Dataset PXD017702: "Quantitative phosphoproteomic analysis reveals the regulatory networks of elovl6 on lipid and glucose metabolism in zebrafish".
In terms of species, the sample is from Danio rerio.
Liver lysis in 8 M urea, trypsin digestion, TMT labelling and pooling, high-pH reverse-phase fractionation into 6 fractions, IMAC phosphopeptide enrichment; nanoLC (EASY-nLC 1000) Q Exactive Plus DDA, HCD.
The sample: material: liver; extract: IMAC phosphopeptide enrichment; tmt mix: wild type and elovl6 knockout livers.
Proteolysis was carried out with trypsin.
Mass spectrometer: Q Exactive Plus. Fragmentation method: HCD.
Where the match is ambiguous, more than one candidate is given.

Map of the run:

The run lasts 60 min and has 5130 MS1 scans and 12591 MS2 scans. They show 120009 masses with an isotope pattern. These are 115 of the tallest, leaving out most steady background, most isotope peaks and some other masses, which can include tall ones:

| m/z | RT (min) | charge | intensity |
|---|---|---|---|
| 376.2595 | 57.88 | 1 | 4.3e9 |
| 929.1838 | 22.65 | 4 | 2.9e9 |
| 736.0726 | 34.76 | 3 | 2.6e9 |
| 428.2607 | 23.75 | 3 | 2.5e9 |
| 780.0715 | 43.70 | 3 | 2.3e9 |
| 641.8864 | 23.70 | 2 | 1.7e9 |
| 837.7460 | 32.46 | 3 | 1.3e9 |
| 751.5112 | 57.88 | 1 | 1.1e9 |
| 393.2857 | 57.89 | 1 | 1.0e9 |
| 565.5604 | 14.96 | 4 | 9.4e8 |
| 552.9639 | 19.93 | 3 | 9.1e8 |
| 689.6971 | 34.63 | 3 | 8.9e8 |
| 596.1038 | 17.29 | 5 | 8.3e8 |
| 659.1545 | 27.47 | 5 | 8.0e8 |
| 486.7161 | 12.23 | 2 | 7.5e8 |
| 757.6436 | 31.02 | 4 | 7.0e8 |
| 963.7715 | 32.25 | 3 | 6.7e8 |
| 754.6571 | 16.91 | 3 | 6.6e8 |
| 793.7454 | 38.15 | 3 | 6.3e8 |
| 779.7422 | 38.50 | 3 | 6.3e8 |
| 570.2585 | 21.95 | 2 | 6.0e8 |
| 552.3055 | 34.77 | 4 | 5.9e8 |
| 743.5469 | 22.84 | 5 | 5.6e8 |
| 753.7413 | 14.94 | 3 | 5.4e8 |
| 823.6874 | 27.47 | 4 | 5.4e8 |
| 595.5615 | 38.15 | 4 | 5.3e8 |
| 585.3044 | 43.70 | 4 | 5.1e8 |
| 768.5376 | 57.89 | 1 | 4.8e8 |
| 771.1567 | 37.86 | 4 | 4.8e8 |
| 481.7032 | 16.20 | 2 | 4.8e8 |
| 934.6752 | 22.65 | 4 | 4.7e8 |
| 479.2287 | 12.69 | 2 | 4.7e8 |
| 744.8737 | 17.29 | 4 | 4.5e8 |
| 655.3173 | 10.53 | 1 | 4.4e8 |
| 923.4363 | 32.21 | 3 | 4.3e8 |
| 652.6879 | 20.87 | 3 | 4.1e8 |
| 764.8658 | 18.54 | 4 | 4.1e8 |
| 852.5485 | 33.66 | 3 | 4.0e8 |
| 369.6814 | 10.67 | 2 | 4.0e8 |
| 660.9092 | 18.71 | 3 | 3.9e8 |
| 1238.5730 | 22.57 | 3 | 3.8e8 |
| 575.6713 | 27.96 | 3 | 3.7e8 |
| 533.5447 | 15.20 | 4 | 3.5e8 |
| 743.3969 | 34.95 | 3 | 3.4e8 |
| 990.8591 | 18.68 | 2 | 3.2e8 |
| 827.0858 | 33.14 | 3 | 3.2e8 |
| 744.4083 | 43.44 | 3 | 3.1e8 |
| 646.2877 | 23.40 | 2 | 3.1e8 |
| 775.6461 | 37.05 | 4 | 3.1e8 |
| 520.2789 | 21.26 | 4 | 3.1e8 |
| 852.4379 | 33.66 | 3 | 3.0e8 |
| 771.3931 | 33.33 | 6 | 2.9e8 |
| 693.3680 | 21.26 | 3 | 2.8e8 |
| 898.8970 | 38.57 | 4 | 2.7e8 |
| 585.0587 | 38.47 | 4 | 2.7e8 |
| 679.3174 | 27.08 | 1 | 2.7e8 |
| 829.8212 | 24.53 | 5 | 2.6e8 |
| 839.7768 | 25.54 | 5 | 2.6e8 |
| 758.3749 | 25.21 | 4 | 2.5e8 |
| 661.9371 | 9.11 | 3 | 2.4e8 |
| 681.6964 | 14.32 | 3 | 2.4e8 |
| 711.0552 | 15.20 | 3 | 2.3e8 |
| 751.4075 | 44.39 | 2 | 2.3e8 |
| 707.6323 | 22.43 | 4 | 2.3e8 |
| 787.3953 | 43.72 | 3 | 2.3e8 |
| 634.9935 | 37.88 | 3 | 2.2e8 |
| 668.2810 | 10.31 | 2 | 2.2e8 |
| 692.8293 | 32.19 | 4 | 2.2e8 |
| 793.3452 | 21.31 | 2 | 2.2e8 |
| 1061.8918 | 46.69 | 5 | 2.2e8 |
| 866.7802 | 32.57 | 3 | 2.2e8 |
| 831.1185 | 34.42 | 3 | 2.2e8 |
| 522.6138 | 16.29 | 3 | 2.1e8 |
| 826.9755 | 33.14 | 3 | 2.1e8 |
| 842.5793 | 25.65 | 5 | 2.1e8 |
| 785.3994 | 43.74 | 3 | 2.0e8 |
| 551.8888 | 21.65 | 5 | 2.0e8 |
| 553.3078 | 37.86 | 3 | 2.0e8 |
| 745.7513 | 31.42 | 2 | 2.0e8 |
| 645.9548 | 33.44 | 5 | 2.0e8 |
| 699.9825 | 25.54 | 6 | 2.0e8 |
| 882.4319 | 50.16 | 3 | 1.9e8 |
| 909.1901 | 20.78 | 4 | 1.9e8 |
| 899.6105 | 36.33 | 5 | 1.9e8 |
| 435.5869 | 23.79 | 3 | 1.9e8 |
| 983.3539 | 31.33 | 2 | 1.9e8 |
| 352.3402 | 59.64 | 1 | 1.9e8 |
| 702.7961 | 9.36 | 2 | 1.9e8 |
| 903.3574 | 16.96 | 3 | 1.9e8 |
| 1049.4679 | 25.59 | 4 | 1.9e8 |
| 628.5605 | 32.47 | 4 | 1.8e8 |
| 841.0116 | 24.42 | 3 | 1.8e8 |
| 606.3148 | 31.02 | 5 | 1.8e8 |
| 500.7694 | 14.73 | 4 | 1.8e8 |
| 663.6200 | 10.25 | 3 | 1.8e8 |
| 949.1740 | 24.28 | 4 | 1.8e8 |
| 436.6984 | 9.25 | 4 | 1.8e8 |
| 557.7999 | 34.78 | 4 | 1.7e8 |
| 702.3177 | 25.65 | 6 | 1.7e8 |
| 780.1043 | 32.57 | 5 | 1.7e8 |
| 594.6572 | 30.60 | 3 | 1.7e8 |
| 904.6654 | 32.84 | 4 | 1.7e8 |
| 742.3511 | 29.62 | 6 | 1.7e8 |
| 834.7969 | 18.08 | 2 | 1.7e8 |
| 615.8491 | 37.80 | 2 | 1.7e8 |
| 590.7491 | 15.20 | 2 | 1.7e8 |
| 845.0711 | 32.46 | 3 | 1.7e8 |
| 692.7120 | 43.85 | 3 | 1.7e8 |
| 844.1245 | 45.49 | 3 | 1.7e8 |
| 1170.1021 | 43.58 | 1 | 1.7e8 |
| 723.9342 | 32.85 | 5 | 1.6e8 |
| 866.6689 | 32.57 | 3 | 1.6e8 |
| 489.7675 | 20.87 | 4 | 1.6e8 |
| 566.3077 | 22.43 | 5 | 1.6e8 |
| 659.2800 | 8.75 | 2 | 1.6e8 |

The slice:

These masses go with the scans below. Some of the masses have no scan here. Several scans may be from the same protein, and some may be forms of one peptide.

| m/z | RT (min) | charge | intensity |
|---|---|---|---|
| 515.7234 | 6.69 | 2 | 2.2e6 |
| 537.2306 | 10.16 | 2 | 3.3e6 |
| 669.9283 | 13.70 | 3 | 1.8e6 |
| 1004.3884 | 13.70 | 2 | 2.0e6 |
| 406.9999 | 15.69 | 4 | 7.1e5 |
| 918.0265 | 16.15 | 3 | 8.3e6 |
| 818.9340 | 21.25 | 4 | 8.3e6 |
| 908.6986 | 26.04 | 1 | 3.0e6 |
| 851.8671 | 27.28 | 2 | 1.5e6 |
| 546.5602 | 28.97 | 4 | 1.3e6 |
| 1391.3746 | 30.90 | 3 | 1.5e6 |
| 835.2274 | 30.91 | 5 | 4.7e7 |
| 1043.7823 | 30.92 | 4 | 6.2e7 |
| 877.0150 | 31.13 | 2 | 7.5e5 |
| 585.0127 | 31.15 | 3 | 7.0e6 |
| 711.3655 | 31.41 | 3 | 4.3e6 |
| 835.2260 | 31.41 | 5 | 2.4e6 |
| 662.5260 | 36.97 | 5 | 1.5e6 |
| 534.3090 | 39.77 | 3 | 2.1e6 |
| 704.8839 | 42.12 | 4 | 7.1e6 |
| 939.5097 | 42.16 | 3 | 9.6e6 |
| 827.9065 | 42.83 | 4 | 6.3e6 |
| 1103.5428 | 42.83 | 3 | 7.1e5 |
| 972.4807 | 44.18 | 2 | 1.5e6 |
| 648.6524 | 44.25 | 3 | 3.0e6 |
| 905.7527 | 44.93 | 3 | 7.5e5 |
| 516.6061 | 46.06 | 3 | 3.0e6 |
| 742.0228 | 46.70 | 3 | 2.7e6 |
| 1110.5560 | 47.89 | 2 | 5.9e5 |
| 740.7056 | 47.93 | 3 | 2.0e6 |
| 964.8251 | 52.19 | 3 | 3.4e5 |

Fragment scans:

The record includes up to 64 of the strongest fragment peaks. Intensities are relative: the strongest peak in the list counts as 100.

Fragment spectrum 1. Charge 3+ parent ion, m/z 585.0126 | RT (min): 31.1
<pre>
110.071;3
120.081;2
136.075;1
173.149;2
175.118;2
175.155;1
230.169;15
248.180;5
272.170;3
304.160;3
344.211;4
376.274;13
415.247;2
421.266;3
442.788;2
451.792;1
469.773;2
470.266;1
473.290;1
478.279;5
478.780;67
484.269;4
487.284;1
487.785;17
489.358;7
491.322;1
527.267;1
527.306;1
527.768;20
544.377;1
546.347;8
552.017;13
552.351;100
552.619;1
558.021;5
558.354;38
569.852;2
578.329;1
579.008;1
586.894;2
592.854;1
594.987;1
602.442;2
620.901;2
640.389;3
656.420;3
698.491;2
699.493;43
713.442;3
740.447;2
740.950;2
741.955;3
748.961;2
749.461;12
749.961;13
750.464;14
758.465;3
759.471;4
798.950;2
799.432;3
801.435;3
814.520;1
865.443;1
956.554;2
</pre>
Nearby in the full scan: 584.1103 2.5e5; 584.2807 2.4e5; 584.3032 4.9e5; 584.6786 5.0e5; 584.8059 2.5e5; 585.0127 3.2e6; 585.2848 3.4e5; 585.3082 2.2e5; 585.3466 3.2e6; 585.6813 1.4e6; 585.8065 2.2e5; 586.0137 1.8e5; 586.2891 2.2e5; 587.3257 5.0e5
ID: [+229.1629]-NAS[+79.9663]K[+229.1629]DPLIK[+229.1629]
Reliability: very strong
Source protein: Guanine nucleotide-binding protein subunit gamma (si:dkey-204f11.64, X1WBG0)
What each peak is:
intact tag: 230.169
b1: 344.211
y1: 376.274
b2: 415.247
b4-H3PO4++: 421.266
K[+229.1629]D internal: 473.290
b5-H3PO4++: 478.780
b3-H3PO4: 484.269
y2: 489.358
b6-H3PO4++: 527.306
b5++: 527.768
p-H3PO4+++: 552.351
p-H2O+++: 579.008
y3: 602.442
y7-H3PO4++: 620.901
b8-H3PO4++: 640.389
y8-H3PO4++: 656.420
y4: 699.493
y5: 814.520
b5-H3PO4: 956.554

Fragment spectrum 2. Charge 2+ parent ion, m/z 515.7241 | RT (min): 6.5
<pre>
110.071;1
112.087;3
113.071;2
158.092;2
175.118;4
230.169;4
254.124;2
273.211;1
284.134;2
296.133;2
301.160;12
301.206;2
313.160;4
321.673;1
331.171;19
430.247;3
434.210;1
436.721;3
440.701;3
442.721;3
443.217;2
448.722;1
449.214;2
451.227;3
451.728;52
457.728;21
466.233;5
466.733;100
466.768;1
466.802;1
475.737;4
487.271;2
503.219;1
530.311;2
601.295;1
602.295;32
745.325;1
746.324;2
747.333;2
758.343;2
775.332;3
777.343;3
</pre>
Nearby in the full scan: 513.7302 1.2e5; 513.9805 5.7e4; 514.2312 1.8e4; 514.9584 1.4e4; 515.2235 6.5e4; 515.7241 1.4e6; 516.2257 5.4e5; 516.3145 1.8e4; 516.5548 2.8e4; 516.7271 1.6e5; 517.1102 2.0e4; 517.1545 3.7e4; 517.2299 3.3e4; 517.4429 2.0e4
ID: [+229.1629]-AEGDSS[+79.9663]R
Reliability: weak
Could also be: [+229.1629]-AEGDS[+79.9663]SR - very weak
The fragments leave the site open.
Source protein: Signal-induced proliferation-associated 1-like 1 (sipa1l1, Q5TYS4), if the peptide is right
What each peak is, taking the likeliest candidate:
imm R-NH3: 112.087
y1-NH3: 158.092
y1: 175.118
intact tag: 230.169
a1: 273.211
b1: 301.206
y3-H3PO4: 331.171
b2: 430.247
p-H3PO4++: 466.733
b3: 487.271
y5-H3PO4: 503.219
b4: 602.295
b6-H3PO4: 758.343

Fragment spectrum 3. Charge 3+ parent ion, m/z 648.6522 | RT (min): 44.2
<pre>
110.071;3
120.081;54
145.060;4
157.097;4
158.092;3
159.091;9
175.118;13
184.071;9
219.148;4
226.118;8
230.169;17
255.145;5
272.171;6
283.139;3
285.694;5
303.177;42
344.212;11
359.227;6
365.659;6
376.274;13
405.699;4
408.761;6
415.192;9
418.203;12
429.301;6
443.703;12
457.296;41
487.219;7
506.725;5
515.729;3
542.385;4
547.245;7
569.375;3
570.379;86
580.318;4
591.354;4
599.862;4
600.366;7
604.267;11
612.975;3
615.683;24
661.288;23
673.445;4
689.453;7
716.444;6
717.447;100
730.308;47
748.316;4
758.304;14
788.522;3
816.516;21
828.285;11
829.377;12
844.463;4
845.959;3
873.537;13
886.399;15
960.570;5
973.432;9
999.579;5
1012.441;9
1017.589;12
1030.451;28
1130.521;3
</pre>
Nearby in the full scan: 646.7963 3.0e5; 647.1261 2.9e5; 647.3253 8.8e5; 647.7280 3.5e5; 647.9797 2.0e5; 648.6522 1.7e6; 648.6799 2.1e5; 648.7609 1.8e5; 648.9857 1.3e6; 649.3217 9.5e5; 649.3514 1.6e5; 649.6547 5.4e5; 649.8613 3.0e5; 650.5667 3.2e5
ID: [+229.1629]-NLLFVGSGVS[+79.9663]GGEDGAR
Reliability: very strong
Source protein: 6-phosphogluconate dehydrogenase, decarboxylating (pgd, F1Q883)
What each peak is:
imm F: 120.081
GS internal: 145.060
VG internal: 157.097
y1-NH3: 158.092
y1: 175.118
intact tag: 230.169
y3: 303.177
b1: 344.212
y8-H3PO4++: 365.659
y9-H3PO4++: 415.192
y4: 418.203
a2: 429.301
y10-H3PO4++: 443.703
b2: 457.296
y11-H3PO4++: 487.219
y12-H3PO4++: 515.729
a3: 542.385
y5: 547.245
b3: 570.379
y6: 604.267
y7: 661.288
a4: 689.453
b4: 717.447
y8-H3PO4: 730.308
a5: 788.522
b5: 816.516
y8: 828.285
y9-H3PO4: 829.377
b6: 873.537
y10-H3PO4: 886.399
b7: 960.570
y11-H3PO4: 973.432
b8-H2O: 999.579
b8: 1017.589
y12-H3PO4: 1030.451

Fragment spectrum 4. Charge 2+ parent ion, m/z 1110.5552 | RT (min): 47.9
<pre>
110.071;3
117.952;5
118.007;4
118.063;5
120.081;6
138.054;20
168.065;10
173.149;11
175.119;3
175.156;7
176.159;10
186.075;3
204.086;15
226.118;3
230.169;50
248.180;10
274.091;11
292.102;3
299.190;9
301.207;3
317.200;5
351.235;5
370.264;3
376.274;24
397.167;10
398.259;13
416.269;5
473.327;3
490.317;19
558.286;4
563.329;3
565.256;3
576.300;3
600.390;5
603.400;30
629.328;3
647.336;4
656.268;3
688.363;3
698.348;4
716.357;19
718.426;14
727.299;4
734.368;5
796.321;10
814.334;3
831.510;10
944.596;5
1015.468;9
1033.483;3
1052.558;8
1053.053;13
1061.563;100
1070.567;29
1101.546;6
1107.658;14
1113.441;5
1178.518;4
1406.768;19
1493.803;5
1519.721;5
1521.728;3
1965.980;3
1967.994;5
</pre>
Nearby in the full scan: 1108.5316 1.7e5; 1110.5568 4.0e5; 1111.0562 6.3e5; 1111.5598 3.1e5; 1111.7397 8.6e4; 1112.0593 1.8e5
ID: [+229.1629]-S[+79.9663]VC[+57.0215]ASPSDYLLDINK[+229.1629]
Reliability: strong
Could also be: [+229.1629]-SVC[+57.0215]AS[+79.9663]PSDYLLDINK[+229.1629] - very weak
The fragments leave the site open.
Source protein: Utrophin isoform X1 (utrn, A0AC58INB8)
What each peak is, taking the likeliest candidate:
intact tag: 230.169
y1: 376.274
b1: 397.167
b2-H3PO4: 398.259
y2: 490.317
b3-H3PO4: 558.286
y3: 603.400
b4-H3PO4: 629.328
b3: 656.268
b5-H3PO4: 716.357
y4: 718.426
b4: 727.299
b5-H2O: 796.321
b5: 814.334
y5: 831.510
y6: 944.596
b8-H3PO4: 1015.468
p-H3PO4++: 1061.563
p-H2O++: 1101.546
y7: 1107.658
b8: 1113.441
y10: 1406.768
y11: 1493.803
b12-H3PO4: 1519.721

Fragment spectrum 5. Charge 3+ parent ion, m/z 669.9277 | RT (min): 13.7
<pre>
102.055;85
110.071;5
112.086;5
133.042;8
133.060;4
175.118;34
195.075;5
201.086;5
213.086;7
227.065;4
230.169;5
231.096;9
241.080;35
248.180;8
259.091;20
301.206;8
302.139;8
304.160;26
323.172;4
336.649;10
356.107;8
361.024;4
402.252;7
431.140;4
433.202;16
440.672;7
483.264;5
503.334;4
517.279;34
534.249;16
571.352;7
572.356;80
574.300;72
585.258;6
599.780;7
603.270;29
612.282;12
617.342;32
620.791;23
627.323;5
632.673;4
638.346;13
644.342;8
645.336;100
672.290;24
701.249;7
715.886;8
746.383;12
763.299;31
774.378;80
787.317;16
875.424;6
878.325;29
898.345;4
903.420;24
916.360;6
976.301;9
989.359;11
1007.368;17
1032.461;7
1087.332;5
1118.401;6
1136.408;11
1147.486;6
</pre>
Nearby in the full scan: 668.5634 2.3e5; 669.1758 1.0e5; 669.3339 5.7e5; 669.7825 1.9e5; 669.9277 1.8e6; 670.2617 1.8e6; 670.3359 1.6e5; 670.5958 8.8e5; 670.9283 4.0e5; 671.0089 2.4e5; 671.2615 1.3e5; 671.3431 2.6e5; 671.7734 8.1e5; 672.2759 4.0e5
ID: [+229.1629]-ATDGAEEEDC[+57.0215]S[+79.9663]TEER
Reliability: very strong
Source protein: alpha-1,2-Mannosidase (edem3, A0A8M2BE98)
What each peak is:
imm E: 102.055
imm R-NH3: 112.086
imm C(cam): 133.042
y1: 175.118
AE internal: 201.086
TE-H2O internal: 213.086
intact tag: 230.169
TE internal: 231.096
EE-H2O internal: 241.080
EE internal: 259.091
b1: 301.206
y5-H3PO4++: 302.139
y2: 304.160
b2: 402.252
y6++: 431.140
y3: 433.202
b3: 517.279
y4: 534.249
b4: 574.300
y5-H3PO4: 603.270
a5: 617.342
b5-H2O: 627.323
b5: 645.336
y5: 701.249
a6: 746.383
y6-H3PO4: 763.299
b6: 774.378
a7: 875.424
y7-H3PO4: 878.325
b7: 903.420
y7: 976.301
y8-H3PO4: 1007.368
b8: 1032.461
y8-H2O: 1087.332
y9-H3PO4: 1136.408
b9: 1147.486

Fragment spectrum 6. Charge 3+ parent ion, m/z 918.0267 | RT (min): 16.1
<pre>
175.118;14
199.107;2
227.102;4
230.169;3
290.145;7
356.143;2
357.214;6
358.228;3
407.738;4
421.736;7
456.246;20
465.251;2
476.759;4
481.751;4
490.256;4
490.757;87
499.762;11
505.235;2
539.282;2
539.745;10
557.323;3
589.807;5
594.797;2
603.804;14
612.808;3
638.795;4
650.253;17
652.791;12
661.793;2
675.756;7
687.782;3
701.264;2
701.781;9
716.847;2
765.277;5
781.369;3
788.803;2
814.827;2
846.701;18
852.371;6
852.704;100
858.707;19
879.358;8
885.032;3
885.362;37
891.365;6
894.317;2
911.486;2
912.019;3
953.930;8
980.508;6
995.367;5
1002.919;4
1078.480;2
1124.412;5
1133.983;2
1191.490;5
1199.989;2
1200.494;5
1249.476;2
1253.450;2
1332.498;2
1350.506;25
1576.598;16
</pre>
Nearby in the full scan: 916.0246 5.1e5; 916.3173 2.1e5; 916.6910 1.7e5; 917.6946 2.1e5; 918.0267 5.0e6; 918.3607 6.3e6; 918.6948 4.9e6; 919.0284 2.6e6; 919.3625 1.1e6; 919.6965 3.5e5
ID: [+229.1629]-QAQRES[+79.9663]S[+79.9663]PEPEETEDAC[+57.0215]EDR
Reliability: very strong
Source protein: ATP-dependent DNA helicase Q5 isoform X1 (recql5, A0AC58J4E8)
What each peak is:
y1: 175.118
PE-CO internal: 199.107
PE internal: 227.102
intact tag: 230.169
y2: 290.145
EPE internal: 356.143
b4++: 357.214
b1: 358.228
b5++: 421.736
b6-H3PO4++: 456.246
b6++: 505.235
b7-H3PO4++: 539.745
b3: 557.323
y5: 650.253
b9-H3PO4++: 652.791
y11++: 675.756
PEETED internal: 701.264
b9++: 701.781
y6: 765.277
y13++: 788.803
b11++: 814.827
p-H3PO4+++: 885.362
y7: 894.317
b6-H3PO4: 911.486
p-H2O+++: 912.019
y8: 995.367
b15-H3PO4++: 1002.919
b7-H3PO4: 1078.480
y9: 1124.412
y10: 1253.450
y11-H2O: 1332.498
y11: 1350.506
y13: 1576.598

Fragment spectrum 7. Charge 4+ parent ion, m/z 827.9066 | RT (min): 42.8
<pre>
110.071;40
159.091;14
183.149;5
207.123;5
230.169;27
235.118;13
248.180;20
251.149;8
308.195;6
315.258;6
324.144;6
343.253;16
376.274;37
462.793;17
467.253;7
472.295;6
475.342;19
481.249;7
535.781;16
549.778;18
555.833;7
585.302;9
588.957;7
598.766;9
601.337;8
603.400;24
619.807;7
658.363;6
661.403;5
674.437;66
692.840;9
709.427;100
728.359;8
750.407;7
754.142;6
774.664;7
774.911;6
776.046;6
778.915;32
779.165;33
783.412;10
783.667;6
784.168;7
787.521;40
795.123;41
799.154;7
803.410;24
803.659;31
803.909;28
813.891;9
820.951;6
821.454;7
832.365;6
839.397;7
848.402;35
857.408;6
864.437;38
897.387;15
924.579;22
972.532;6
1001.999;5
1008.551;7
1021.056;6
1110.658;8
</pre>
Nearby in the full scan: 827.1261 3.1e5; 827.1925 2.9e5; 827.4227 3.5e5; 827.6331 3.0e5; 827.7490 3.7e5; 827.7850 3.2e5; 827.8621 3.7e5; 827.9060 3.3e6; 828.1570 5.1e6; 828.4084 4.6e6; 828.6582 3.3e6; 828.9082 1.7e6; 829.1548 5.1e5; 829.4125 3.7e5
ID: [+229.1629]-LEEGHS[+79.9663]PHASGAAGNS[+79.9663]PPLWHLAQVK[+229.1629]
Reliability: very strong
Source protein: STAGA complex 65 subunit gamma (supt7l, Q5EAS4)
What each peak is:
imm H: 110.071
imm W: 159.091
PH-CO internal: 207.123
intact tag: 230.169
PH internal: 235.118
HL internal: 251.149
PPL internal: 308.195
a1: 315.258
WH internal: 324.144
b1: 343.253
y1: 376.274
y6++: 462.793
b2: 472.295
y2: 475.342
b7-H3PO4++: 481.249
b8-H3PO4++: 549.778
y7++: 555.833
b9-H3PO4++: 585.302
b8++: 598.766
b3: 601.337
y3: 603.400
b4: 658.363
y4: 674.437
b12-H3PO4++: 692.840
y10++: 709.427
b13-H3PO4++: 728.359
y5: 787.521
p-H3PO4++++: 803.410
p-H3PO4++++ isotope: 803.659
p-H3PO4++++ 2nd isotope: 803.909
b15-H3PO4++: 813.891
b6-H3PO4: 864.437
b16-H3PO4++: 897.387
y6: 924.579
y17-H3PO4++: 972.532
y7: 1110.658

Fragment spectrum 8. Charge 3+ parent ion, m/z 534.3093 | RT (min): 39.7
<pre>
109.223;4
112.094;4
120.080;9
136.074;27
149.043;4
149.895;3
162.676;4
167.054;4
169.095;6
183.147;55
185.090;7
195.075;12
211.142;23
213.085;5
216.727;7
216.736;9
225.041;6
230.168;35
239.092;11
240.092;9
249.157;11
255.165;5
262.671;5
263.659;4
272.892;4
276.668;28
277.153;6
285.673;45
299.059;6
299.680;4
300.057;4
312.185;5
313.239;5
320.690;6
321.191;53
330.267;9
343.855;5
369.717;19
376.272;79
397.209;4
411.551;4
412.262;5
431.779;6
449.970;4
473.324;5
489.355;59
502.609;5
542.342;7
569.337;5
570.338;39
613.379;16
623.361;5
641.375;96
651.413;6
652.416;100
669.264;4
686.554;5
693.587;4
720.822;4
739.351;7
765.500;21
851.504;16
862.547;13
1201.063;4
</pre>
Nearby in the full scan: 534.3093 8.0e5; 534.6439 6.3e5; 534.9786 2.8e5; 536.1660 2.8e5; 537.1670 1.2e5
ID: [+42.0106]-S[+79.9663]TK[+229.1629]APIYLK[+229.1629]
Reliability: weak
Could also be: [+42.0106]-ST[+79.9663]K[+229.1629]APIYLK[+229.1629] - weak
The fragments leave the site open.
Source protein: Cdc42 effector protein 2 isoform X1 (cdc42ep2, A0AC58JIX6)
What each peak is, taking the likeliest candidate:
imm Y: 136.074
AP internal: 169.095
PI-CO internal: 183.147
PI internal: 211.142
b2-H3PO4: 213.085
intact tag: 230.168
IY-CO internal: 249.157
IY internal: 277.153
b3-H3PO4++: 285.673
b4-H3PO4++: 321.191
b5-H3PO4++: 369.717
y1: 376.272
y5++: 431.779
y2: 489.355
b3-H3PO4: 570.338
b4-H3PO4: 641.375
y3: 652.416
b4: 739.351
y4: 765.500
b6-H3PO4: 851.504
y5: 862.547

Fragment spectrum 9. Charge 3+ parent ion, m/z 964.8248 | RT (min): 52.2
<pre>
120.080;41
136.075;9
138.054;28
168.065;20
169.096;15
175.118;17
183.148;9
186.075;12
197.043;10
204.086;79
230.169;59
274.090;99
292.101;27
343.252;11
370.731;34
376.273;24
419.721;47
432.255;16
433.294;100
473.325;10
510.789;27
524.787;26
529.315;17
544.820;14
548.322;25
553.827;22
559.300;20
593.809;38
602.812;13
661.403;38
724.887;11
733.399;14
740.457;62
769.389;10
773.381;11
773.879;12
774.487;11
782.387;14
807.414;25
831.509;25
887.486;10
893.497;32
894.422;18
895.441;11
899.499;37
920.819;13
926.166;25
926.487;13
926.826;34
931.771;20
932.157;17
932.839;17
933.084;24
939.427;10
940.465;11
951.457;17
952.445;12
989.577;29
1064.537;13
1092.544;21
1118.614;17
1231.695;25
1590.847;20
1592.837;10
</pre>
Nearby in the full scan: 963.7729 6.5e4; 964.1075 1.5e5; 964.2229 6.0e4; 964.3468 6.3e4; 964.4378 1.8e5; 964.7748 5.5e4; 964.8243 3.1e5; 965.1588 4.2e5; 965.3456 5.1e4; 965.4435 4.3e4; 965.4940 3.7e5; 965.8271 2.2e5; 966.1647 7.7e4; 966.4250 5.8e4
ID: [+229.1629]-LSART[+79.9663]PLS[+79.9663]SPFDLEGTGLLDGK[+229.1629]
Reliability: moderate
Could also be: [+229.1629]-LSART[+79.9663]PLSS[+79.9663]PFDLEGTGLLDGK[+229.1629] - very weak; [+229.1629]-LS[+79.9663]ARTPLS[+79.9663]SPFDLEGTGLLDGK[+229.1629] - very weak
The fragments leave the site open.
Source protein: Zbtb2b protein (zbtb2b, Q6GMI4)
What each peak is, taking the likeliest candidate:
imm F: 120.080
intact tag: 230.169
b1: 343.252
b5-H3PO4++: 370.731
y1: 376.273
b5++: 419.721
y2: 433.294
a3: 473.325
b7++: 524.787
y3: 548.322
b8-H3PO4++: 559.300
b9-H3PO4++: 602.812
y4: 661.403
b5-H3PO4: 740.457
y5: 774.487
b12-H3PO4++: 782.387
y6: 831.509
p-H3PO4+++: 932.157
b14++: 952.445
y8: 989.577
y9: 1118.614
y10: 1231.695
y13: 1590.847

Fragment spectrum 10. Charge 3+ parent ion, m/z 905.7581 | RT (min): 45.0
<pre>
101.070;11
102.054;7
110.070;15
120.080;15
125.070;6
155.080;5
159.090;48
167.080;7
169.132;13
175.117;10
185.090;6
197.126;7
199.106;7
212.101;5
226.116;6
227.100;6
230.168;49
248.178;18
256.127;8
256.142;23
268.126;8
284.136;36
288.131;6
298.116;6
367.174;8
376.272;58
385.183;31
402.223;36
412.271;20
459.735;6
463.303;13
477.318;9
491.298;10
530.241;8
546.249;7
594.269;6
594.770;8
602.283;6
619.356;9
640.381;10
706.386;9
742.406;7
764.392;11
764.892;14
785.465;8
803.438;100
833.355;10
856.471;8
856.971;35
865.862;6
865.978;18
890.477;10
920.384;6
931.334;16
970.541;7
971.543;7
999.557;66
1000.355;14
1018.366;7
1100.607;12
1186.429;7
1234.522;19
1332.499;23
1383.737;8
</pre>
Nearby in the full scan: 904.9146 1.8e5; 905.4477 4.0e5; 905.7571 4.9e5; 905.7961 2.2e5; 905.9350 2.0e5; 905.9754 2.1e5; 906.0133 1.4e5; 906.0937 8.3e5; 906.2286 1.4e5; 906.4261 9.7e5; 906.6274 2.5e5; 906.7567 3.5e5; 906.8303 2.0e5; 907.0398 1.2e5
ID: [+229.1629]-SC[+57.0215]S[+79.9663]TADSWQPWTPVPSQDK[+229.1629]
Reliability: weak
Could also be: [+229.1629]-S[+79.9663]C[+57.0215]STADSWQPWTPVPSQDK[+229.1629] - very weak; [+229.1629]-SC[+57.0215]ST[+79.9663]ADSWQPWTPVPSQDK[+229.1629] - very weak
The fragments leave the site open.
Source protein: Uncharacterized protein isoform X1 (plekha2, A0AC58G5P4)
What each peak is, taking the likeliest candidate:
imm Q: 101.070
imm W: 159.090
PS-H2O internal: 167.080
PV-CO internal: 169.132
PS internal: 185.090
PV internal: 197.126
TP internal: 199.106
QP internal: 226.116
intact tag: 230.168
PW-CO internal: 256.142
PW internal: 284.136
WT internal: 288.131
PWT-H2O internal: 367.174
y1: 376.272
PWT internal: 385.183
y5++: 402.223
y2: 491.298
b3-H3PO4: 546.249
y3: 619.356
y4: 706.386
y5: 803.438
b6-H3PO4: 833.355
b7-H3PO4: 920.384
b6: 931.334
y7: 999.557
b7-H2O: 1000.355
b7: 1018.366
y8: 1100.607
b8-H2O: 1186.429
b9-H3PO4: 1234.522
b9: 1332.499
y10: 1383.737

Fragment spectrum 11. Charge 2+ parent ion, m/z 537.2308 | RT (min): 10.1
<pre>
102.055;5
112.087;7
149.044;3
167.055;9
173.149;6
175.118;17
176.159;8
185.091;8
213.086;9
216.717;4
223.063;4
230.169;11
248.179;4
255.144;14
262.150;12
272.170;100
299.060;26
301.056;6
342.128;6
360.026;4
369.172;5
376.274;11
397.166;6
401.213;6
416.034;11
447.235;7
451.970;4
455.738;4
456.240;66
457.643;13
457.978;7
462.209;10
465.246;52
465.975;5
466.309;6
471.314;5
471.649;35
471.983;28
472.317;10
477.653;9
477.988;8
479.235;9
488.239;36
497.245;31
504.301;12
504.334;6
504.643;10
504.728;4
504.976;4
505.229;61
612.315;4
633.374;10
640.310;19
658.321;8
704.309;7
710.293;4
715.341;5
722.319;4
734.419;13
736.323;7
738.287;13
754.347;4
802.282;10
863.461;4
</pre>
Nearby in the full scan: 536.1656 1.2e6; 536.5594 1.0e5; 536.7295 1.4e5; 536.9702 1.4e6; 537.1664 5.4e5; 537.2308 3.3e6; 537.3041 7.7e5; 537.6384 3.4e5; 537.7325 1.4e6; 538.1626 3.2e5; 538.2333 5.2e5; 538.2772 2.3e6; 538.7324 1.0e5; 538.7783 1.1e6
ID: unidentified

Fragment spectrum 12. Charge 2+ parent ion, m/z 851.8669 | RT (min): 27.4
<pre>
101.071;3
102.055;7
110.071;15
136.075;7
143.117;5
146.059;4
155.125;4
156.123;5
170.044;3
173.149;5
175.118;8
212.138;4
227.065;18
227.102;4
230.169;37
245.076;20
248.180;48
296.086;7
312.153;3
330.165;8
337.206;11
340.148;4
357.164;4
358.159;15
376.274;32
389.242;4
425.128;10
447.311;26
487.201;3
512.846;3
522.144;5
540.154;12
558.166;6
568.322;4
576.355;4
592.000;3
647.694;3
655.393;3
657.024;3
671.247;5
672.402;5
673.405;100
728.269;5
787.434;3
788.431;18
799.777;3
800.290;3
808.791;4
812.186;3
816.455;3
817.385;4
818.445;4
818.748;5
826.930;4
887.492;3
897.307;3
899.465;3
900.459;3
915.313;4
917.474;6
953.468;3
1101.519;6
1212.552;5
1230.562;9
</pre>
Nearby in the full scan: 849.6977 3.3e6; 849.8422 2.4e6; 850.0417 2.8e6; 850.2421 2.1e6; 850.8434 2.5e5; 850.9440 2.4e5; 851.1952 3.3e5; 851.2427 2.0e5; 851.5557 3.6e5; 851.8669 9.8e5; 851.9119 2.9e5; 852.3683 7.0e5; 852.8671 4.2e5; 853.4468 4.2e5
ID: not identified

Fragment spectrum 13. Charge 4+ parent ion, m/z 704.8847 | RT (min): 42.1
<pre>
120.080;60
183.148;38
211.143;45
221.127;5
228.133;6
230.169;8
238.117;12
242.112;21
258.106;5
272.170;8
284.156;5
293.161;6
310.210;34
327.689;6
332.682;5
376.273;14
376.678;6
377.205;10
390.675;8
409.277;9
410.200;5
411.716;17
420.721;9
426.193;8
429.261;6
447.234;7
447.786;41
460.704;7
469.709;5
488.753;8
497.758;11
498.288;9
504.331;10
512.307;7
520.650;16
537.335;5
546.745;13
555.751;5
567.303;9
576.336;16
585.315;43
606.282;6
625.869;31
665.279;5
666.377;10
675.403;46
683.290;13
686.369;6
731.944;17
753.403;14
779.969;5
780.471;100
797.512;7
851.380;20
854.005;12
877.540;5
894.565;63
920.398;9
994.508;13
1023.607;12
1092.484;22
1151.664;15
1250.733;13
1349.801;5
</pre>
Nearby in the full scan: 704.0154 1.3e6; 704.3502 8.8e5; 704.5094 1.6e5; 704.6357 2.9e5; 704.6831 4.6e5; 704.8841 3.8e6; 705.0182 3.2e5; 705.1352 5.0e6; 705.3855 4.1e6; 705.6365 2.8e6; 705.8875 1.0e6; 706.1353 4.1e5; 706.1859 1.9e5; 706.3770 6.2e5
ID: [+229.1629]-AQS[+79.9663]SPASATFPIVVQEPPAK[+229.1629]PR
Reliability: moderate
Could also be: [+229.1629]-AQSS[+79.9663]PASATFPIVVQEPPAK[+229.1629]PR - very weak
The fragments leave the site open.
Source protein: Histone deacetylase (hdac4, A0A0R4IAH0)
What each peak is, taking the likeliest candidate:
imm F: 120.080
PI-CO internal: 183.148
PI internal: 211.143
VQ internal: 228.133
intact tag: 230.169
QE internal: 258.106
y2: 272.170
PIV internal: 310.210
PIVV internal: 409.277
b2: 429.261
y6++: 447.786
b3-H3PO4: 498.288
y7++: 512.307
y12+++: 520.650
PIVVQ internal: 537.335
y8++: 576.336
b4-H3PO4: 585.315
y9++: 625.869
b4-H2O: 665.279
PIVVQE internal: 666.377
y10++: 675.403
b4: 683.290
y11++: 731.944
b6-H3PO4: 753.403
y12++: 780.471
y5: 797.512
b6: 851.380
y13++: 854.005
y6-NH3: 877.540
y6: 894.565
b7-H2O: 920.398
y7: 1023.607
b9-H2O: 1092.484
y8: 1151.664
y9: 1250.733
y10: 1349.801

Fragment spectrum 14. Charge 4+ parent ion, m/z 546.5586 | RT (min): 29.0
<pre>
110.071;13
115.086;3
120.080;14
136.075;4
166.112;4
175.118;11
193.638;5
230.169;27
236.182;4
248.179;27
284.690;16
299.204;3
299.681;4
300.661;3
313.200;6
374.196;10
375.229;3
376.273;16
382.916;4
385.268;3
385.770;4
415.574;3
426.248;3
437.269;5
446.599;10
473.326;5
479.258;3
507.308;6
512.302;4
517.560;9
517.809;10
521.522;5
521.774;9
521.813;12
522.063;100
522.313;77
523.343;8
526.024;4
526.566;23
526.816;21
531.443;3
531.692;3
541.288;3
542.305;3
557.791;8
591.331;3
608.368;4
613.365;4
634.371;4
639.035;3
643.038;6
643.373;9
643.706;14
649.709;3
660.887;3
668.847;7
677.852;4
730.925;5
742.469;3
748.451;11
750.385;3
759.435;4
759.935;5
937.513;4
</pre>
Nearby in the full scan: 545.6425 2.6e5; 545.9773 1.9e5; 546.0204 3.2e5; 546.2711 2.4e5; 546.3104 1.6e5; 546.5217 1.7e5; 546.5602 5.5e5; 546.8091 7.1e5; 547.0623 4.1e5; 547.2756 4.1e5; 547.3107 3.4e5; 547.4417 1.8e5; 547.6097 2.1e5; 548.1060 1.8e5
ID: [+229.1629]-RIS[+79.9663]GPEK[+229.1629]EPQFK[+229.1629]
Reliability: very strong
Source protein: Vacuolar fusion protein CCZ1 homolog (ccz1, Q803R2)
What each peak is:
imm F: 120.080
b1++: 193.638
intact tag: 230.169
b3-H3PO4++: 284.690
b4-H3PO4++: 313.200
y1: 376.273
b6-H3PO4++: 426.248
b8+++: 479.258
p-H3PO4++++: 522.063
p-H3PO4++++ isotope: 522.313
y2: 523.343
p-NH3++++: 542.305
y3-NH3: 634.371
y8++: 730.925
y4: 748.451
y9++: 759.435
y9++ isotope: 759.935

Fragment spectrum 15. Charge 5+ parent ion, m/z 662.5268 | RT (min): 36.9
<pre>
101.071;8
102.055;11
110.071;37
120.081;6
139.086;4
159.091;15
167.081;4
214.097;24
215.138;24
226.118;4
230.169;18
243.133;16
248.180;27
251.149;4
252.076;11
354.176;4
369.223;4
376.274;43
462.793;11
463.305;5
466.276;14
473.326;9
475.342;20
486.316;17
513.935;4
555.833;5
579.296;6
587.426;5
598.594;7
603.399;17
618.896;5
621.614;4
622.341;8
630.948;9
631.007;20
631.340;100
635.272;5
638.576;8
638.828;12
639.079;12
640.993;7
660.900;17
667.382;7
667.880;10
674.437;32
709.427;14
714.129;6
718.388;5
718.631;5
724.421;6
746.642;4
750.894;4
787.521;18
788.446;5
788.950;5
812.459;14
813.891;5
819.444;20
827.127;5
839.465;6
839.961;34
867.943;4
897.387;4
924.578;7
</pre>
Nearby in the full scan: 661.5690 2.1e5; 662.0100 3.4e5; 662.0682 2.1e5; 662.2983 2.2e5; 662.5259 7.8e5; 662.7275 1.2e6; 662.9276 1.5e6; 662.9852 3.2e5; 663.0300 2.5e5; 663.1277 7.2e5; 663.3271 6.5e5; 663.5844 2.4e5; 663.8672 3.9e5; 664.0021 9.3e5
The same neutral mass as scan 7, in a different charge state, but 6 min earlier. Recurring here: scan 7's y2, y3, y4, y5, y6, y6++, y7++ and y10++.
ID: [+229.1629]-LEEGHS[+79.9663]PHASGAAGNS[+79.9663]PPLWHLAQVK[+229.1629]
Reliability: moderate
Could also be: [+229.1629]-LEEGHS[+79.9663]PHAS[+79.9663]GAAGNSPPLWHLAQVK[+229.1629] - very weak; [+229.1629]-LEEGHSPHAS[+79.9663]GAAGNS[+79.9663]PPLWHLAQVK[+229.1629] - very weak
The fragments leave the site open.
Source protein: STAGA complex 65 subunit gamma (supt7l, Q5EAS4)
What each peak is, taking the likeliest candidate:
imm Q: 101.071
imm E: 102.055
imm H: 110.071
imm W: 159.091
intact tag: 230.169
y1: 376.274
y6++: 462.793
y2: 475.342
y7++: 555.833
y3: 603.399
y9++: 660.900
y4: 674.437
y10++: 709.427
y5: 787.521
b15-H3PO4++: 813.891
b16-H3PO4++: 897.387
y6: 924.578

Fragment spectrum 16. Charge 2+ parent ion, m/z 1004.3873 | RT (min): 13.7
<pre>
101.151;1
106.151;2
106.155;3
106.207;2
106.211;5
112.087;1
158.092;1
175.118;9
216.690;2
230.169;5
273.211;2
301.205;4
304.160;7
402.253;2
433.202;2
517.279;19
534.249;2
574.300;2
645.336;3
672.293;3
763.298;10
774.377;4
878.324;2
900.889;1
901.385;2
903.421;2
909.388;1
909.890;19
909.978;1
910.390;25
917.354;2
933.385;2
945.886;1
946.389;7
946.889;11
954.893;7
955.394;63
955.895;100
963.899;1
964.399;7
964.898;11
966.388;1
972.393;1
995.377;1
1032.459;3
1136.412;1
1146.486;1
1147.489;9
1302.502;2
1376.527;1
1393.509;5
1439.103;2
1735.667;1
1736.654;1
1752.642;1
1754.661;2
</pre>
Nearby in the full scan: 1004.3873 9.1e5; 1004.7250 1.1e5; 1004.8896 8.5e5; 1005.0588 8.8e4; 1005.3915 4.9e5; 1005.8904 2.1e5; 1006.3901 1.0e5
The same neutral mass as scan 5, in a different charge state and at about the same time. Recurring here: scan 5's b6, b7, b8, b9, y1, y2, y3 and y4.
ID: [+229.1629]-ATDGAEEEDC[+57.0215]S[+79.9663]TEER
Reliability: very strong
Source protein: alpha-1,2-Mannosidase (edem3, A0A8M2BE98)
What each peak is:
imm R-NH3: 112.087
y1-NH3: 158.092
y1: 175.118
intact tag: 230.169
a1: 273.211
b1: 301.205
y2: 304.160
b2: 402.253
y3: 433.202
b3: 517.279
y4: 534.249
b4: 574.300
b5: 645.336
y6-H3PO4: 763.298
b6: 774.377
y7-H3PO4: 878.324
b7: 903.421
p-H3PO4++: 955.394
p-H3PO4++ isotope: 955.895
p-H2O++: 995.377
b8: 1032.459
y9-H3PO4: 1136.412
b9: 1147.489
b11-H3PO4: 1376.527
y12-H3PO4: 1393.509
b14-H3PO4: 1735.667

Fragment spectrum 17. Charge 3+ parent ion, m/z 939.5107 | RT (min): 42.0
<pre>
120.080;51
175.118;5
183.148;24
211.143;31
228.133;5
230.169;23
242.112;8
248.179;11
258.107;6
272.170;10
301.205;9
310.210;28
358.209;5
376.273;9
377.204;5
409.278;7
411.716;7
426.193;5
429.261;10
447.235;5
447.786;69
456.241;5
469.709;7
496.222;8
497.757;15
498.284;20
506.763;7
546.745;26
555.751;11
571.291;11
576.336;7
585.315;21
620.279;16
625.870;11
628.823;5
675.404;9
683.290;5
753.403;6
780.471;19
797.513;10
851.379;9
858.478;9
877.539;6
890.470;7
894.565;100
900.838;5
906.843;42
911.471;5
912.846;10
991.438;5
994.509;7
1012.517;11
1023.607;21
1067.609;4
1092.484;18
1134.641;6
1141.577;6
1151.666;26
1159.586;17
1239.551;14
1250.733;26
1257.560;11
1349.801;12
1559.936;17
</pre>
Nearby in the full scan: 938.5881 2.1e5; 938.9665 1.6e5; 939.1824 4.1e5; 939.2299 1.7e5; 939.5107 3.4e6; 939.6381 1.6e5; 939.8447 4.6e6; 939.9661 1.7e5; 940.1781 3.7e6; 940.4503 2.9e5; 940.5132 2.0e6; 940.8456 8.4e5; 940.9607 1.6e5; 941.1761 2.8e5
ID: [+229.1629]-AQS[+79.9663]SPASATFPIVVQEPPAK[+229.1629]PR
Reliability: weak
Could also be: [+229.1629]-AQSS[+79.9663]PASATFPIVVQEPPAK[+229.1629]PR - weak
The fragments leave the site open.
Source protein: Histone deacetylase (hdac4, A0A0R4IAH0)
What each peak is, taking the likeliest candidate:
imm F: 120.080
y1: 175.118
PI-CO internal: 183.148
PI internal: 211.143
VQ internal: 228.133
intact tag: 230.169
QE internal: 258.107
y2: 272.170
b1: 301.205
PIV internal: 310.210
FPI internal: 358.209
PIVV internal: 409.278
b2: 429.261
y6++: 447.786
VVQE internal: 456.241
b3-H3PO4: 498.284
y8++: 576.336
b4-H3PO4: 585.315
y9++: 625.870
y10++: 675.404
b4: 683.290
b6-H3PO4: 753.403
y12++: 780.471
y5: 797.513
b6: 851.379
y6-NH3: 877.539
y6: 894.565
p-H3PO4+++: 906.843
b8-H3PO4: 911.471
b8-H2O: 991.438
b9-H3PO4: 1012.517
y7: 1023.607
y18++: 1067.609
b9-H2O: 1092.484
y8-NH3: 1134.641
y8: 1151.666
b10-H3PO4: 1159.586
b10-H2O: 1239.551
y9: 1250.733
b10: 1257.560
y10: 1349.801
y12: 1559.936

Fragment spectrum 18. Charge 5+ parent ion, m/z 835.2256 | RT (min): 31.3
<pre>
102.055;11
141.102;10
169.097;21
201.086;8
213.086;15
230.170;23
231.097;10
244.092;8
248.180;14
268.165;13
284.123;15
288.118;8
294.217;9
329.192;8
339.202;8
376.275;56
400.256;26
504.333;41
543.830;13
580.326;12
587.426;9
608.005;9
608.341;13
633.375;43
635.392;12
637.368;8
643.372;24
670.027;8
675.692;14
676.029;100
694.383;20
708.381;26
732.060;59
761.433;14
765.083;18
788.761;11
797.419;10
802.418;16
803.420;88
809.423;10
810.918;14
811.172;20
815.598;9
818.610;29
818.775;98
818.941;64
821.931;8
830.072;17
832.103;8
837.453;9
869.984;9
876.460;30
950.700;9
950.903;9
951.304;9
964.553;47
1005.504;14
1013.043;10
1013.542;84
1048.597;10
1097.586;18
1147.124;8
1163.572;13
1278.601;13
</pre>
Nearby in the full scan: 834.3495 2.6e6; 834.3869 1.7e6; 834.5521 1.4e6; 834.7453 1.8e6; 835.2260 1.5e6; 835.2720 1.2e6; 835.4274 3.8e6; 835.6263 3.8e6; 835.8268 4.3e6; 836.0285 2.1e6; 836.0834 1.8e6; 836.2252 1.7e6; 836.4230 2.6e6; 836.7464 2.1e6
ID: [+229.1629]-K[+229.1629]K[+229.1629]S[+79.9663]EAGIGAETADPAVAETETADGTENQEQK[+229.1629]
Reliability: moderate
Could also be: [+229.1629]-K[+229.1629]K[+229.1629]SEAGIGAET[+79.9663]ADPAVAETETADGTENQEQK[+229.1629] - very weak
The fragments leave the site open.
Source protein: Novel protein (si:dkey-238c7.16, A3KNR2)
What each peak is, taking the likeliest candidate:
imm E: 102.055
PA-CO internal: 141.102
PA internal: 169.097
EA internal: 201.086
DP internal: 213.086
intact tag: 230.170
ET internal: 231.097
EN internal: 244.092
PAV internal: 268.165
ADP internal: 284.123
TAD internal: 288.118
b1++: 294.217
PAVA internal: 339.202
y1: 376.275
y2: 504.333
b10+++: 580.326
b1: 587.426
y3: 633.375
b13+++: 676.029
b14+++: 708.381
b15+++: 732.060
y4: 761.433
b16+++: 765.083
b17+++: 788.761
b10++: 869.984
b13-H3PO4++: 964.553
b13++: 1013.542
b15-H3PO4++: 1048.597
b15++: 1097.586
b16++: 1147.124

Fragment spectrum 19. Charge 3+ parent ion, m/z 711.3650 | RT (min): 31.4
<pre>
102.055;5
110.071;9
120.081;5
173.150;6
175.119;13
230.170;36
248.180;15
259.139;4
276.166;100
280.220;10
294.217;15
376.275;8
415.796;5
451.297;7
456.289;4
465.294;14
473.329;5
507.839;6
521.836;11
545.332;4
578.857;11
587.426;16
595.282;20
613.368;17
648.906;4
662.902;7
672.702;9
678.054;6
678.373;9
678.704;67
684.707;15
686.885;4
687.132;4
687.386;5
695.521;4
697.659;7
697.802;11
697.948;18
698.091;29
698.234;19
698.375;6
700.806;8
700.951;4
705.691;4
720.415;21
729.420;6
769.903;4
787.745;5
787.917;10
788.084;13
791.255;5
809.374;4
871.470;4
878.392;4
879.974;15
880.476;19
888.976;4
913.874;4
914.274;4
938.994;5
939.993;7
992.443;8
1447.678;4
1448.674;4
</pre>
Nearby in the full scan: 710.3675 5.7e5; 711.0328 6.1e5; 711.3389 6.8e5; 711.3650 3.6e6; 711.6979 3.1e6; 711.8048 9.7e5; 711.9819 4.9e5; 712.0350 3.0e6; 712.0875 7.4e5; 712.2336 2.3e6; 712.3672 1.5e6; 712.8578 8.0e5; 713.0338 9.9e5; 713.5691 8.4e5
ID: [+229.1629]-K[+229.1629]PGSTINS[+79.9663]VDFGDTR
Reliability: very strong
Source protein: Signal-induced proliferation-associated 1-like 1 (sipa1l1, Q5TYS4)
What each peak is:
imm F: 120.081
y1: 175.119
intact tag: 230.170
y2-NH3: 259.139
y2: 276.166
b1++: 294.217
b5-H2O++: 456.289
b5++: 465.294
b6++: 521.836
b7++: 578.857
b1: 587.426
y5: 595.282
b8-H3PO4++: 613.368
b9-H3PO4++: 662.902
p-H3PO4+++: 678.704
p-NH3+++: 705.691
b10-H3PO4++: 720.415
y7: 809.374
y8-H3PO4: 878.392
b13-H3PO4++: 879.974
b13-H3PO4++ isotope: 880.476
y9-H3PO4: 992.443
y14-H3PO4: 1447.678
y14-H3PO4 isotope: 1448.674

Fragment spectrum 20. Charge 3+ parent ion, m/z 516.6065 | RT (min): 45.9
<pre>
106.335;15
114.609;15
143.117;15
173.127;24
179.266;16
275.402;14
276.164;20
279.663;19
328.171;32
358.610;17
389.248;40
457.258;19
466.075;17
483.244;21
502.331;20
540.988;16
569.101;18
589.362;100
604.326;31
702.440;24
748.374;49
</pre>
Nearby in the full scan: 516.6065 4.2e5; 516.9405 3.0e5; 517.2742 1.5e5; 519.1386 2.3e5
ID: [+229.1629]-ASS[+79.9663]FSGISILTR
Reliability: weak
Could also be: [+229.1629]-AS[+79.9663]SFSGISILTR - weak; [+229.1629]-ASSFS[+79.9663]GISILTR - very weak
The fragments leave the site open.
Source protein: R3H domain-containing protein 2 isoform X1 (r3hdm2, A0AC58JWM1)
What each peak is, taking the likeliest candidate:
y2: 276.164
y3: 389.248
b3-H3PO4: 457.258
y4: 502.331
y5: 589.362
b4-H3PO4: 604.326
y6: 702.440
b6-H3PO4: 748.374

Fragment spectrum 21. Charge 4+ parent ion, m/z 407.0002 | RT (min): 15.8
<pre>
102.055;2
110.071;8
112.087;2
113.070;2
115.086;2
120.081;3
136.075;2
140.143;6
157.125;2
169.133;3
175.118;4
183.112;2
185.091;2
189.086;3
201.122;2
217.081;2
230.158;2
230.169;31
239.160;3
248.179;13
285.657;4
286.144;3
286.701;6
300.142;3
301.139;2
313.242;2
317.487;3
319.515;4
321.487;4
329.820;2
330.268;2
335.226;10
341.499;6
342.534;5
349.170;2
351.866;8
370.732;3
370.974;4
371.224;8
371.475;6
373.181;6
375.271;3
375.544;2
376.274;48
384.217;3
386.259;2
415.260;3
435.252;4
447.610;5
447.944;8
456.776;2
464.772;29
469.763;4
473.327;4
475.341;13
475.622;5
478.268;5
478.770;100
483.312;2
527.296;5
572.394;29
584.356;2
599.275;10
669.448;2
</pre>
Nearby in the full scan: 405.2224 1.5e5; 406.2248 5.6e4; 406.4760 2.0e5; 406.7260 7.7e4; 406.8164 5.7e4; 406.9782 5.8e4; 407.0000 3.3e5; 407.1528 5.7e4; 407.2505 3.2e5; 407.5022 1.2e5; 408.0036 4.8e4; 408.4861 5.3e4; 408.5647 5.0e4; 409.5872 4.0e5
ID: [+229.1629]-SEVRAPSPPVK[+229.1629]
Reliability: very strong
Source protein: ATP-dependent DNA helicase Q5 isoform X1 (recql5, A0AC58J4E8)
What each peak is:
imm E: 102.055
imm R-NH3: 112.087
PS internal: 185.091
intact tag: 230.169
y3++: 286.701
y4++: 335.226
y1: 376.274
b6++: 435.252
b7-H2O++: 469.763
y2: 475.341
b7++: 478.770
b8++: 527.296
y3: 572.394
y4: 669.448

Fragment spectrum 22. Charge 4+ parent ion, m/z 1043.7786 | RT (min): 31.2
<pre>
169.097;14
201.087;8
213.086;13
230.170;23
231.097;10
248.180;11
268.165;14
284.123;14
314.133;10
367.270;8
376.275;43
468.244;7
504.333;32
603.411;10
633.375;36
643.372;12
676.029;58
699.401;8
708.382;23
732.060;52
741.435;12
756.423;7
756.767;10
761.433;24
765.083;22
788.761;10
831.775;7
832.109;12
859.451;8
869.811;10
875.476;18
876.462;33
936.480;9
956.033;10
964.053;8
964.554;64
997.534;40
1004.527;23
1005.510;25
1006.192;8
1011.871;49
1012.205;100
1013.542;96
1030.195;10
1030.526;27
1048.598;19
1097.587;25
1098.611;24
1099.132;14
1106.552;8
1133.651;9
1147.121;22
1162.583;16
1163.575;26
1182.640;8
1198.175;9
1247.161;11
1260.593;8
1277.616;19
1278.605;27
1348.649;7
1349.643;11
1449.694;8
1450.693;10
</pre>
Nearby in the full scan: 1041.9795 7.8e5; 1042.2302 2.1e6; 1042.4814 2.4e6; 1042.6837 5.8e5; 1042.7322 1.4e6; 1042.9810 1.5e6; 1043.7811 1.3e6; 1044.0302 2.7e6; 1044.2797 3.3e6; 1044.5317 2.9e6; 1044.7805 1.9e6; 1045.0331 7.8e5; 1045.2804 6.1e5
ID: [+229.1629]-K[+229.1629]K[+229.1629]S[+79.9663]EAGIGAETADPAVAETETADGTENQEQK[+229.1629]
Reliability: strong
Could also be: [+229.1629]-K[+229.1629]K[+229.1629]SEAGIGAET[+79.9663]ADPAVAETETADGTENQEQK[+229.1629] - very weak
The fragments leave the site open.
Source protein: Novel protein (si:dkey-238c7.16, A3KNR2)
What each peak is, taking the likeliest candidate:
PA internal: 169.097
EA internal: 201.087
DP internal: 213.086
intact tag: 230.170
ET internal: 231.097
PAV internal: 268.165
ADP internal: 284.123
y1: 376.275
PAVAE internal: 468.244
y2: 504.333
y3: 633.375
b13+++: 676.029
b14+++: 708.382
b15+++: 732.060
b7++: 741.435
y4: 761.433
b16+++: 765.083
b17+++: 788.761
b18+++: 831.775
b18+++ isotope: 832.109
y5: 875.476
b12++: 956.033
b13-H3PO4++: 964.554
y6: 1004.527
b13++: 1013.542
b15-H3PO4++: 1048.598
b15++: 1097.587
b17-H3PO4++: 1133.651
b16++: 1147.121
y8: 1162.583
b17++: 1182.640
b18-H3PO4++: 1198.175
b18++: 1247.161
y9-NH3: 1260.593
y9: 1277.616
y10: 1348.649
y10 isotope: 1349.643
y11: 1449.694
y11 isotope: 1450.693

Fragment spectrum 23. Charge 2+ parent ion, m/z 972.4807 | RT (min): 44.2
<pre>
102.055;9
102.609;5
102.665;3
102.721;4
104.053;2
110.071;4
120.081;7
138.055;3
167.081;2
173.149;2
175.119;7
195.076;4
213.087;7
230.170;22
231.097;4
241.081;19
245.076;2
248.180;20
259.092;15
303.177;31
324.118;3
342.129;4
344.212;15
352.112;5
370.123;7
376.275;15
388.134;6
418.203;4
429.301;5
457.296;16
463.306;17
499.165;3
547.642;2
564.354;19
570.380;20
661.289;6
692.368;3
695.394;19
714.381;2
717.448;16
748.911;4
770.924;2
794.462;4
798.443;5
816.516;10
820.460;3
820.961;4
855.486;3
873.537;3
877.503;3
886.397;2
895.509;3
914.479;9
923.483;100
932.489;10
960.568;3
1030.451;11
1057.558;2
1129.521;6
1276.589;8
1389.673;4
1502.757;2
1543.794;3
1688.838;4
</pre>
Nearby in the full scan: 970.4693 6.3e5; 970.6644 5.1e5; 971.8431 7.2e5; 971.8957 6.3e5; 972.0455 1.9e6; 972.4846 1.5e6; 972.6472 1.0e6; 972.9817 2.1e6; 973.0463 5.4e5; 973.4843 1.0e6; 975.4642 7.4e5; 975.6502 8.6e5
The same neutral mass as scan 3, at another charge and at about the same time. The peaks in common include scan 3's b4, b5, b6, b7, y1, y3, y4 and y7.
ID: [+229.1629]-NLLFVGSGVS[+79.9663]GGEDGAR
Reliability: strong
Source protein: 6-phosphogluconate dehydrogenase, decarboxylating (pgd, F1Q883)
What each peak is:
imm E: 102.055
imm F: 120.081
y1: 175.119
intact tag: 230.170
ED internal: 245.076
y3: 303.177
b1: 344.212
y4: 418.203
a2: 429.301
b2: 457.296
b3: 570.380
y7: 661.289
b4: 717.448
b5: 816.516
b6: 873.537
y10-H3PO4: 886.397
p-H3PO4++: 923.483
b7: 960.568
y12-H3PO4: 1030.451
y13-H3PO4: 1129.521
y14-H3PO4: 1276.589
y15-H3PO4: 1389.673
y16-H3PO4: 1502.757
b14-H3PO4: 1543.794

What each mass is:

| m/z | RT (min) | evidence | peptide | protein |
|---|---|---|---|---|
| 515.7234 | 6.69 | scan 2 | [+229.1629]-AEGDSS[+79.9663]R (only a guess) | sipa1l1, if the peptide is right |
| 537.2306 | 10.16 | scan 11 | unlabelled | - |
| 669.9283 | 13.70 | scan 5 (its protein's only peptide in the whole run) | [+229.1629]-ATDGAEEEDC[+57.0215]S[+79.9663]TEER | edem3 (rests on one peptide) |
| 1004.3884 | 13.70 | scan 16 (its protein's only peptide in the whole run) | [+229.1629]-ATDGAEEEDC[+57.0215]S[+79.9663]TEER | edem3 (rests on one peptide) |
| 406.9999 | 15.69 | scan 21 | [+229.1629]-SEVRAPSPPVK[+229.1629] | recql5 |
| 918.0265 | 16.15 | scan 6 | [+229.1629]-QAQRES[+79.9663]S[+79.9663]PEPEETEDAC[+57.0215]EDR | recql5 |
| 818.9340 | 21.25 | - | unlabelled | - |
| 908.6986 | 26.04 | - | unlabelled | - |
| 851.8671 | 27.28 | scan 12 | unlabelled | - |
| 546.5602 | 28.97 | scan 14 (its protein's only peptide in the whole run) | [+229.1629]-RIS[+79.9663]GPEK[+229.1629]EPQFK[+229.1629] | ccz1 (rests on one peptide) |
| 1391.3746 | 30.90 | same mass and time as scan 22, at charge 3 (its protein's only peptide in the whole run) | [+229.1629]-K[+229.1629]K[+229.1629]S[+79.9663]EAGIGAETADPAVAETETADGTENQEQK[+229.1629] (site uncertain) | si:dkey-238c7.16 (rests on one peptide) |
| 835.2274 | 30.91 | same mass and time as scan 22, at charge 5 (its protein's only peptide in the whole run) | [+229.1629]-K[+229.1629]K[+229.1629]S[+79.9663]EAGIGAETADPAVAETETADGTENQEQK[+229.1629] (site uncertain) | si:dkey-238c7.16 (rests on one peptide) |
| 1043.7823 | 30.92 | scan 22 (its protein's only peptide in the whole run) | [+229.1629]-K[+229.1629]K[+229.1629]S[+79.9663]EAGIGAETADPAVAETETADGTENQEQK[+229.1629] (site uncertain) | si:dkey-238c7.16 (rests on one peptide) |
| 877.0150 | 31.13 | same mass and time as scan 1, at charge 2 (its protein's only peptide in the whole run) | [+229.1629]-NAS[+79.9663]K[+229.1629]DPLIK[+229.1629] | si:dkey-204f11.64 (rests on one peptide) |
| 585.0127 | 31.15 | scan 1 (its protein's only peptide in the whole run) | [+229.1629]-NAS[+79.9663]K[+229.1629]DPLIK[+229.1629] | si:dkey-204f11.64 (rests on one peptide) |
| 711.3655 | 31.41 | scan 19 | [+229.1629]-K[+229.1629]PGSTINS[+79.9663]VDFGDTR | sipa1l1 |
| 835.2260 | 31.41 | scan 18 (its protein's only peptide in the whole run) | [+229.1629]-K[+229.1629]K[+229.1629]S[+79.9663]EAGIGAETADPAVAETETADGTENQEQK[+229.1629] (site uncertain) | si:dkey-238c7.16 (rests on one peptide) |
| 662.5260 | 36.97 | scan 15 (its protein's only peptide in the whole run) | [+229.1629]-LEEGHS[+79.9663]PHASGAAGNS[+79.9663]PPLWHLAQVK[+229.1629] (site uncertain) | supt7l (rests on one peptide) |
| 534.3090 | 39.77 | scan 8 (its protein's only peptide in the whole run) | [+42.0106]-S[+79.9663]TK[+229.1629]APIYLK[+229.1629] (site uncertain) | cdc42ep2 (rests on one peptide) |
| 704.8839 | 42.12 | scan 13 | [+229.1629]-AQS[+79.9663]SPASATFPIVVQEPPAK[+229.1629]PR (site uncertain) | hdac4 |
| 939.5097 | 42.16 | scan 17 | [+229.1629]-AQS[+79.9663]SPASATFPIVVQEPPAK[+229.1629]PR (site uncertain) | hdac4 |
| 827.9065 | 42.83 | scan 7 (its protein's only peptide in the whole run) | [+229.1629]-LEEGHS[+79.9663]PHASGAAGNS[+79.9663]PPLWHLAQVK[+229.1629] | supt7l (rests on one peptide) |
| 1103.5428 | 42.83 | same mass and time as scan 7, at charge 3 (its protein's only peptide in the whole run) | [+229.1629]-LEEGHS[+79.9663]PHASGAAGNS[+79.9663]PPLWHLAQVK[+229.1629] | supt7l (rests on one peptide) |
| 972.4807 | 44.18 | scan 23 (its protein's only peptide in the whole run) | [+229.1629]-NLLFVGSGVS[+79.9663]GGEDGAR | pgd (rests on one peptide) |
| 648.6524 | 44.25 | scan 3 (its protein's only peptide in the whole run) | [+229.1629]-NLLFVGSGVS[+79.9663]GGEDGAR | pgd (rests on one peptide) |
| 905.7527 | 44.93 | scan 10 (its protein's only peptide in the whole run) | [+229.1629]-SC[+57.0215]S[+79.9663]TADSWQPWTPVPSQDK[+229.1629] (site uncertain) | plekha2 (rests on one peptide) |
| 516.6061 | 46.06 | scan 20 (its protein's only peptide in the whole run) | [+229.1629]-ASS[+79.9663]FSGISILTR (site uncertain) | r3hdm2 (rests on one peptide) |
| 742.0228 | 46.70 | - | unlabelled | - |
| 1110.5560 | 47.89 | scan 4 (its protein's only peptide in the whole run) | [+229.1629]-S[+79.9663]VC[+57.0215]ASPSDYLLDINK[+229.1629] (site uncertain) | utrn (rests on one peptide) |
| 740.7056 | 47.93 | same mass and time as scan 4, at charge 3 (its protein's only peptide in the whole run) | [+229.1629]-S[+79.9663]VC[+57.0215]ASPSDYLLDINK[+229.1629] (site uncertain) | utrn (rests on one peptide) |
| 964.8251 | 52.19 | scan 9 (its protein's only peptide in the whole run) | [+229.1629]-LSART[+79.9663]PLS[+79.9663]SPFDLEGTGLLDGK[+229.1629] (site uncertain) | zbtb2b (rests on one peptide) |

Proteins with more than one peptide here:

- Scans 6 and 21: 2 peptides of ATP-dependent DNA helicase Q5 isoform X1 (recql5, A0AC58J4E8). These scans cover residues 729-748 and 804-814 of its 933 residues.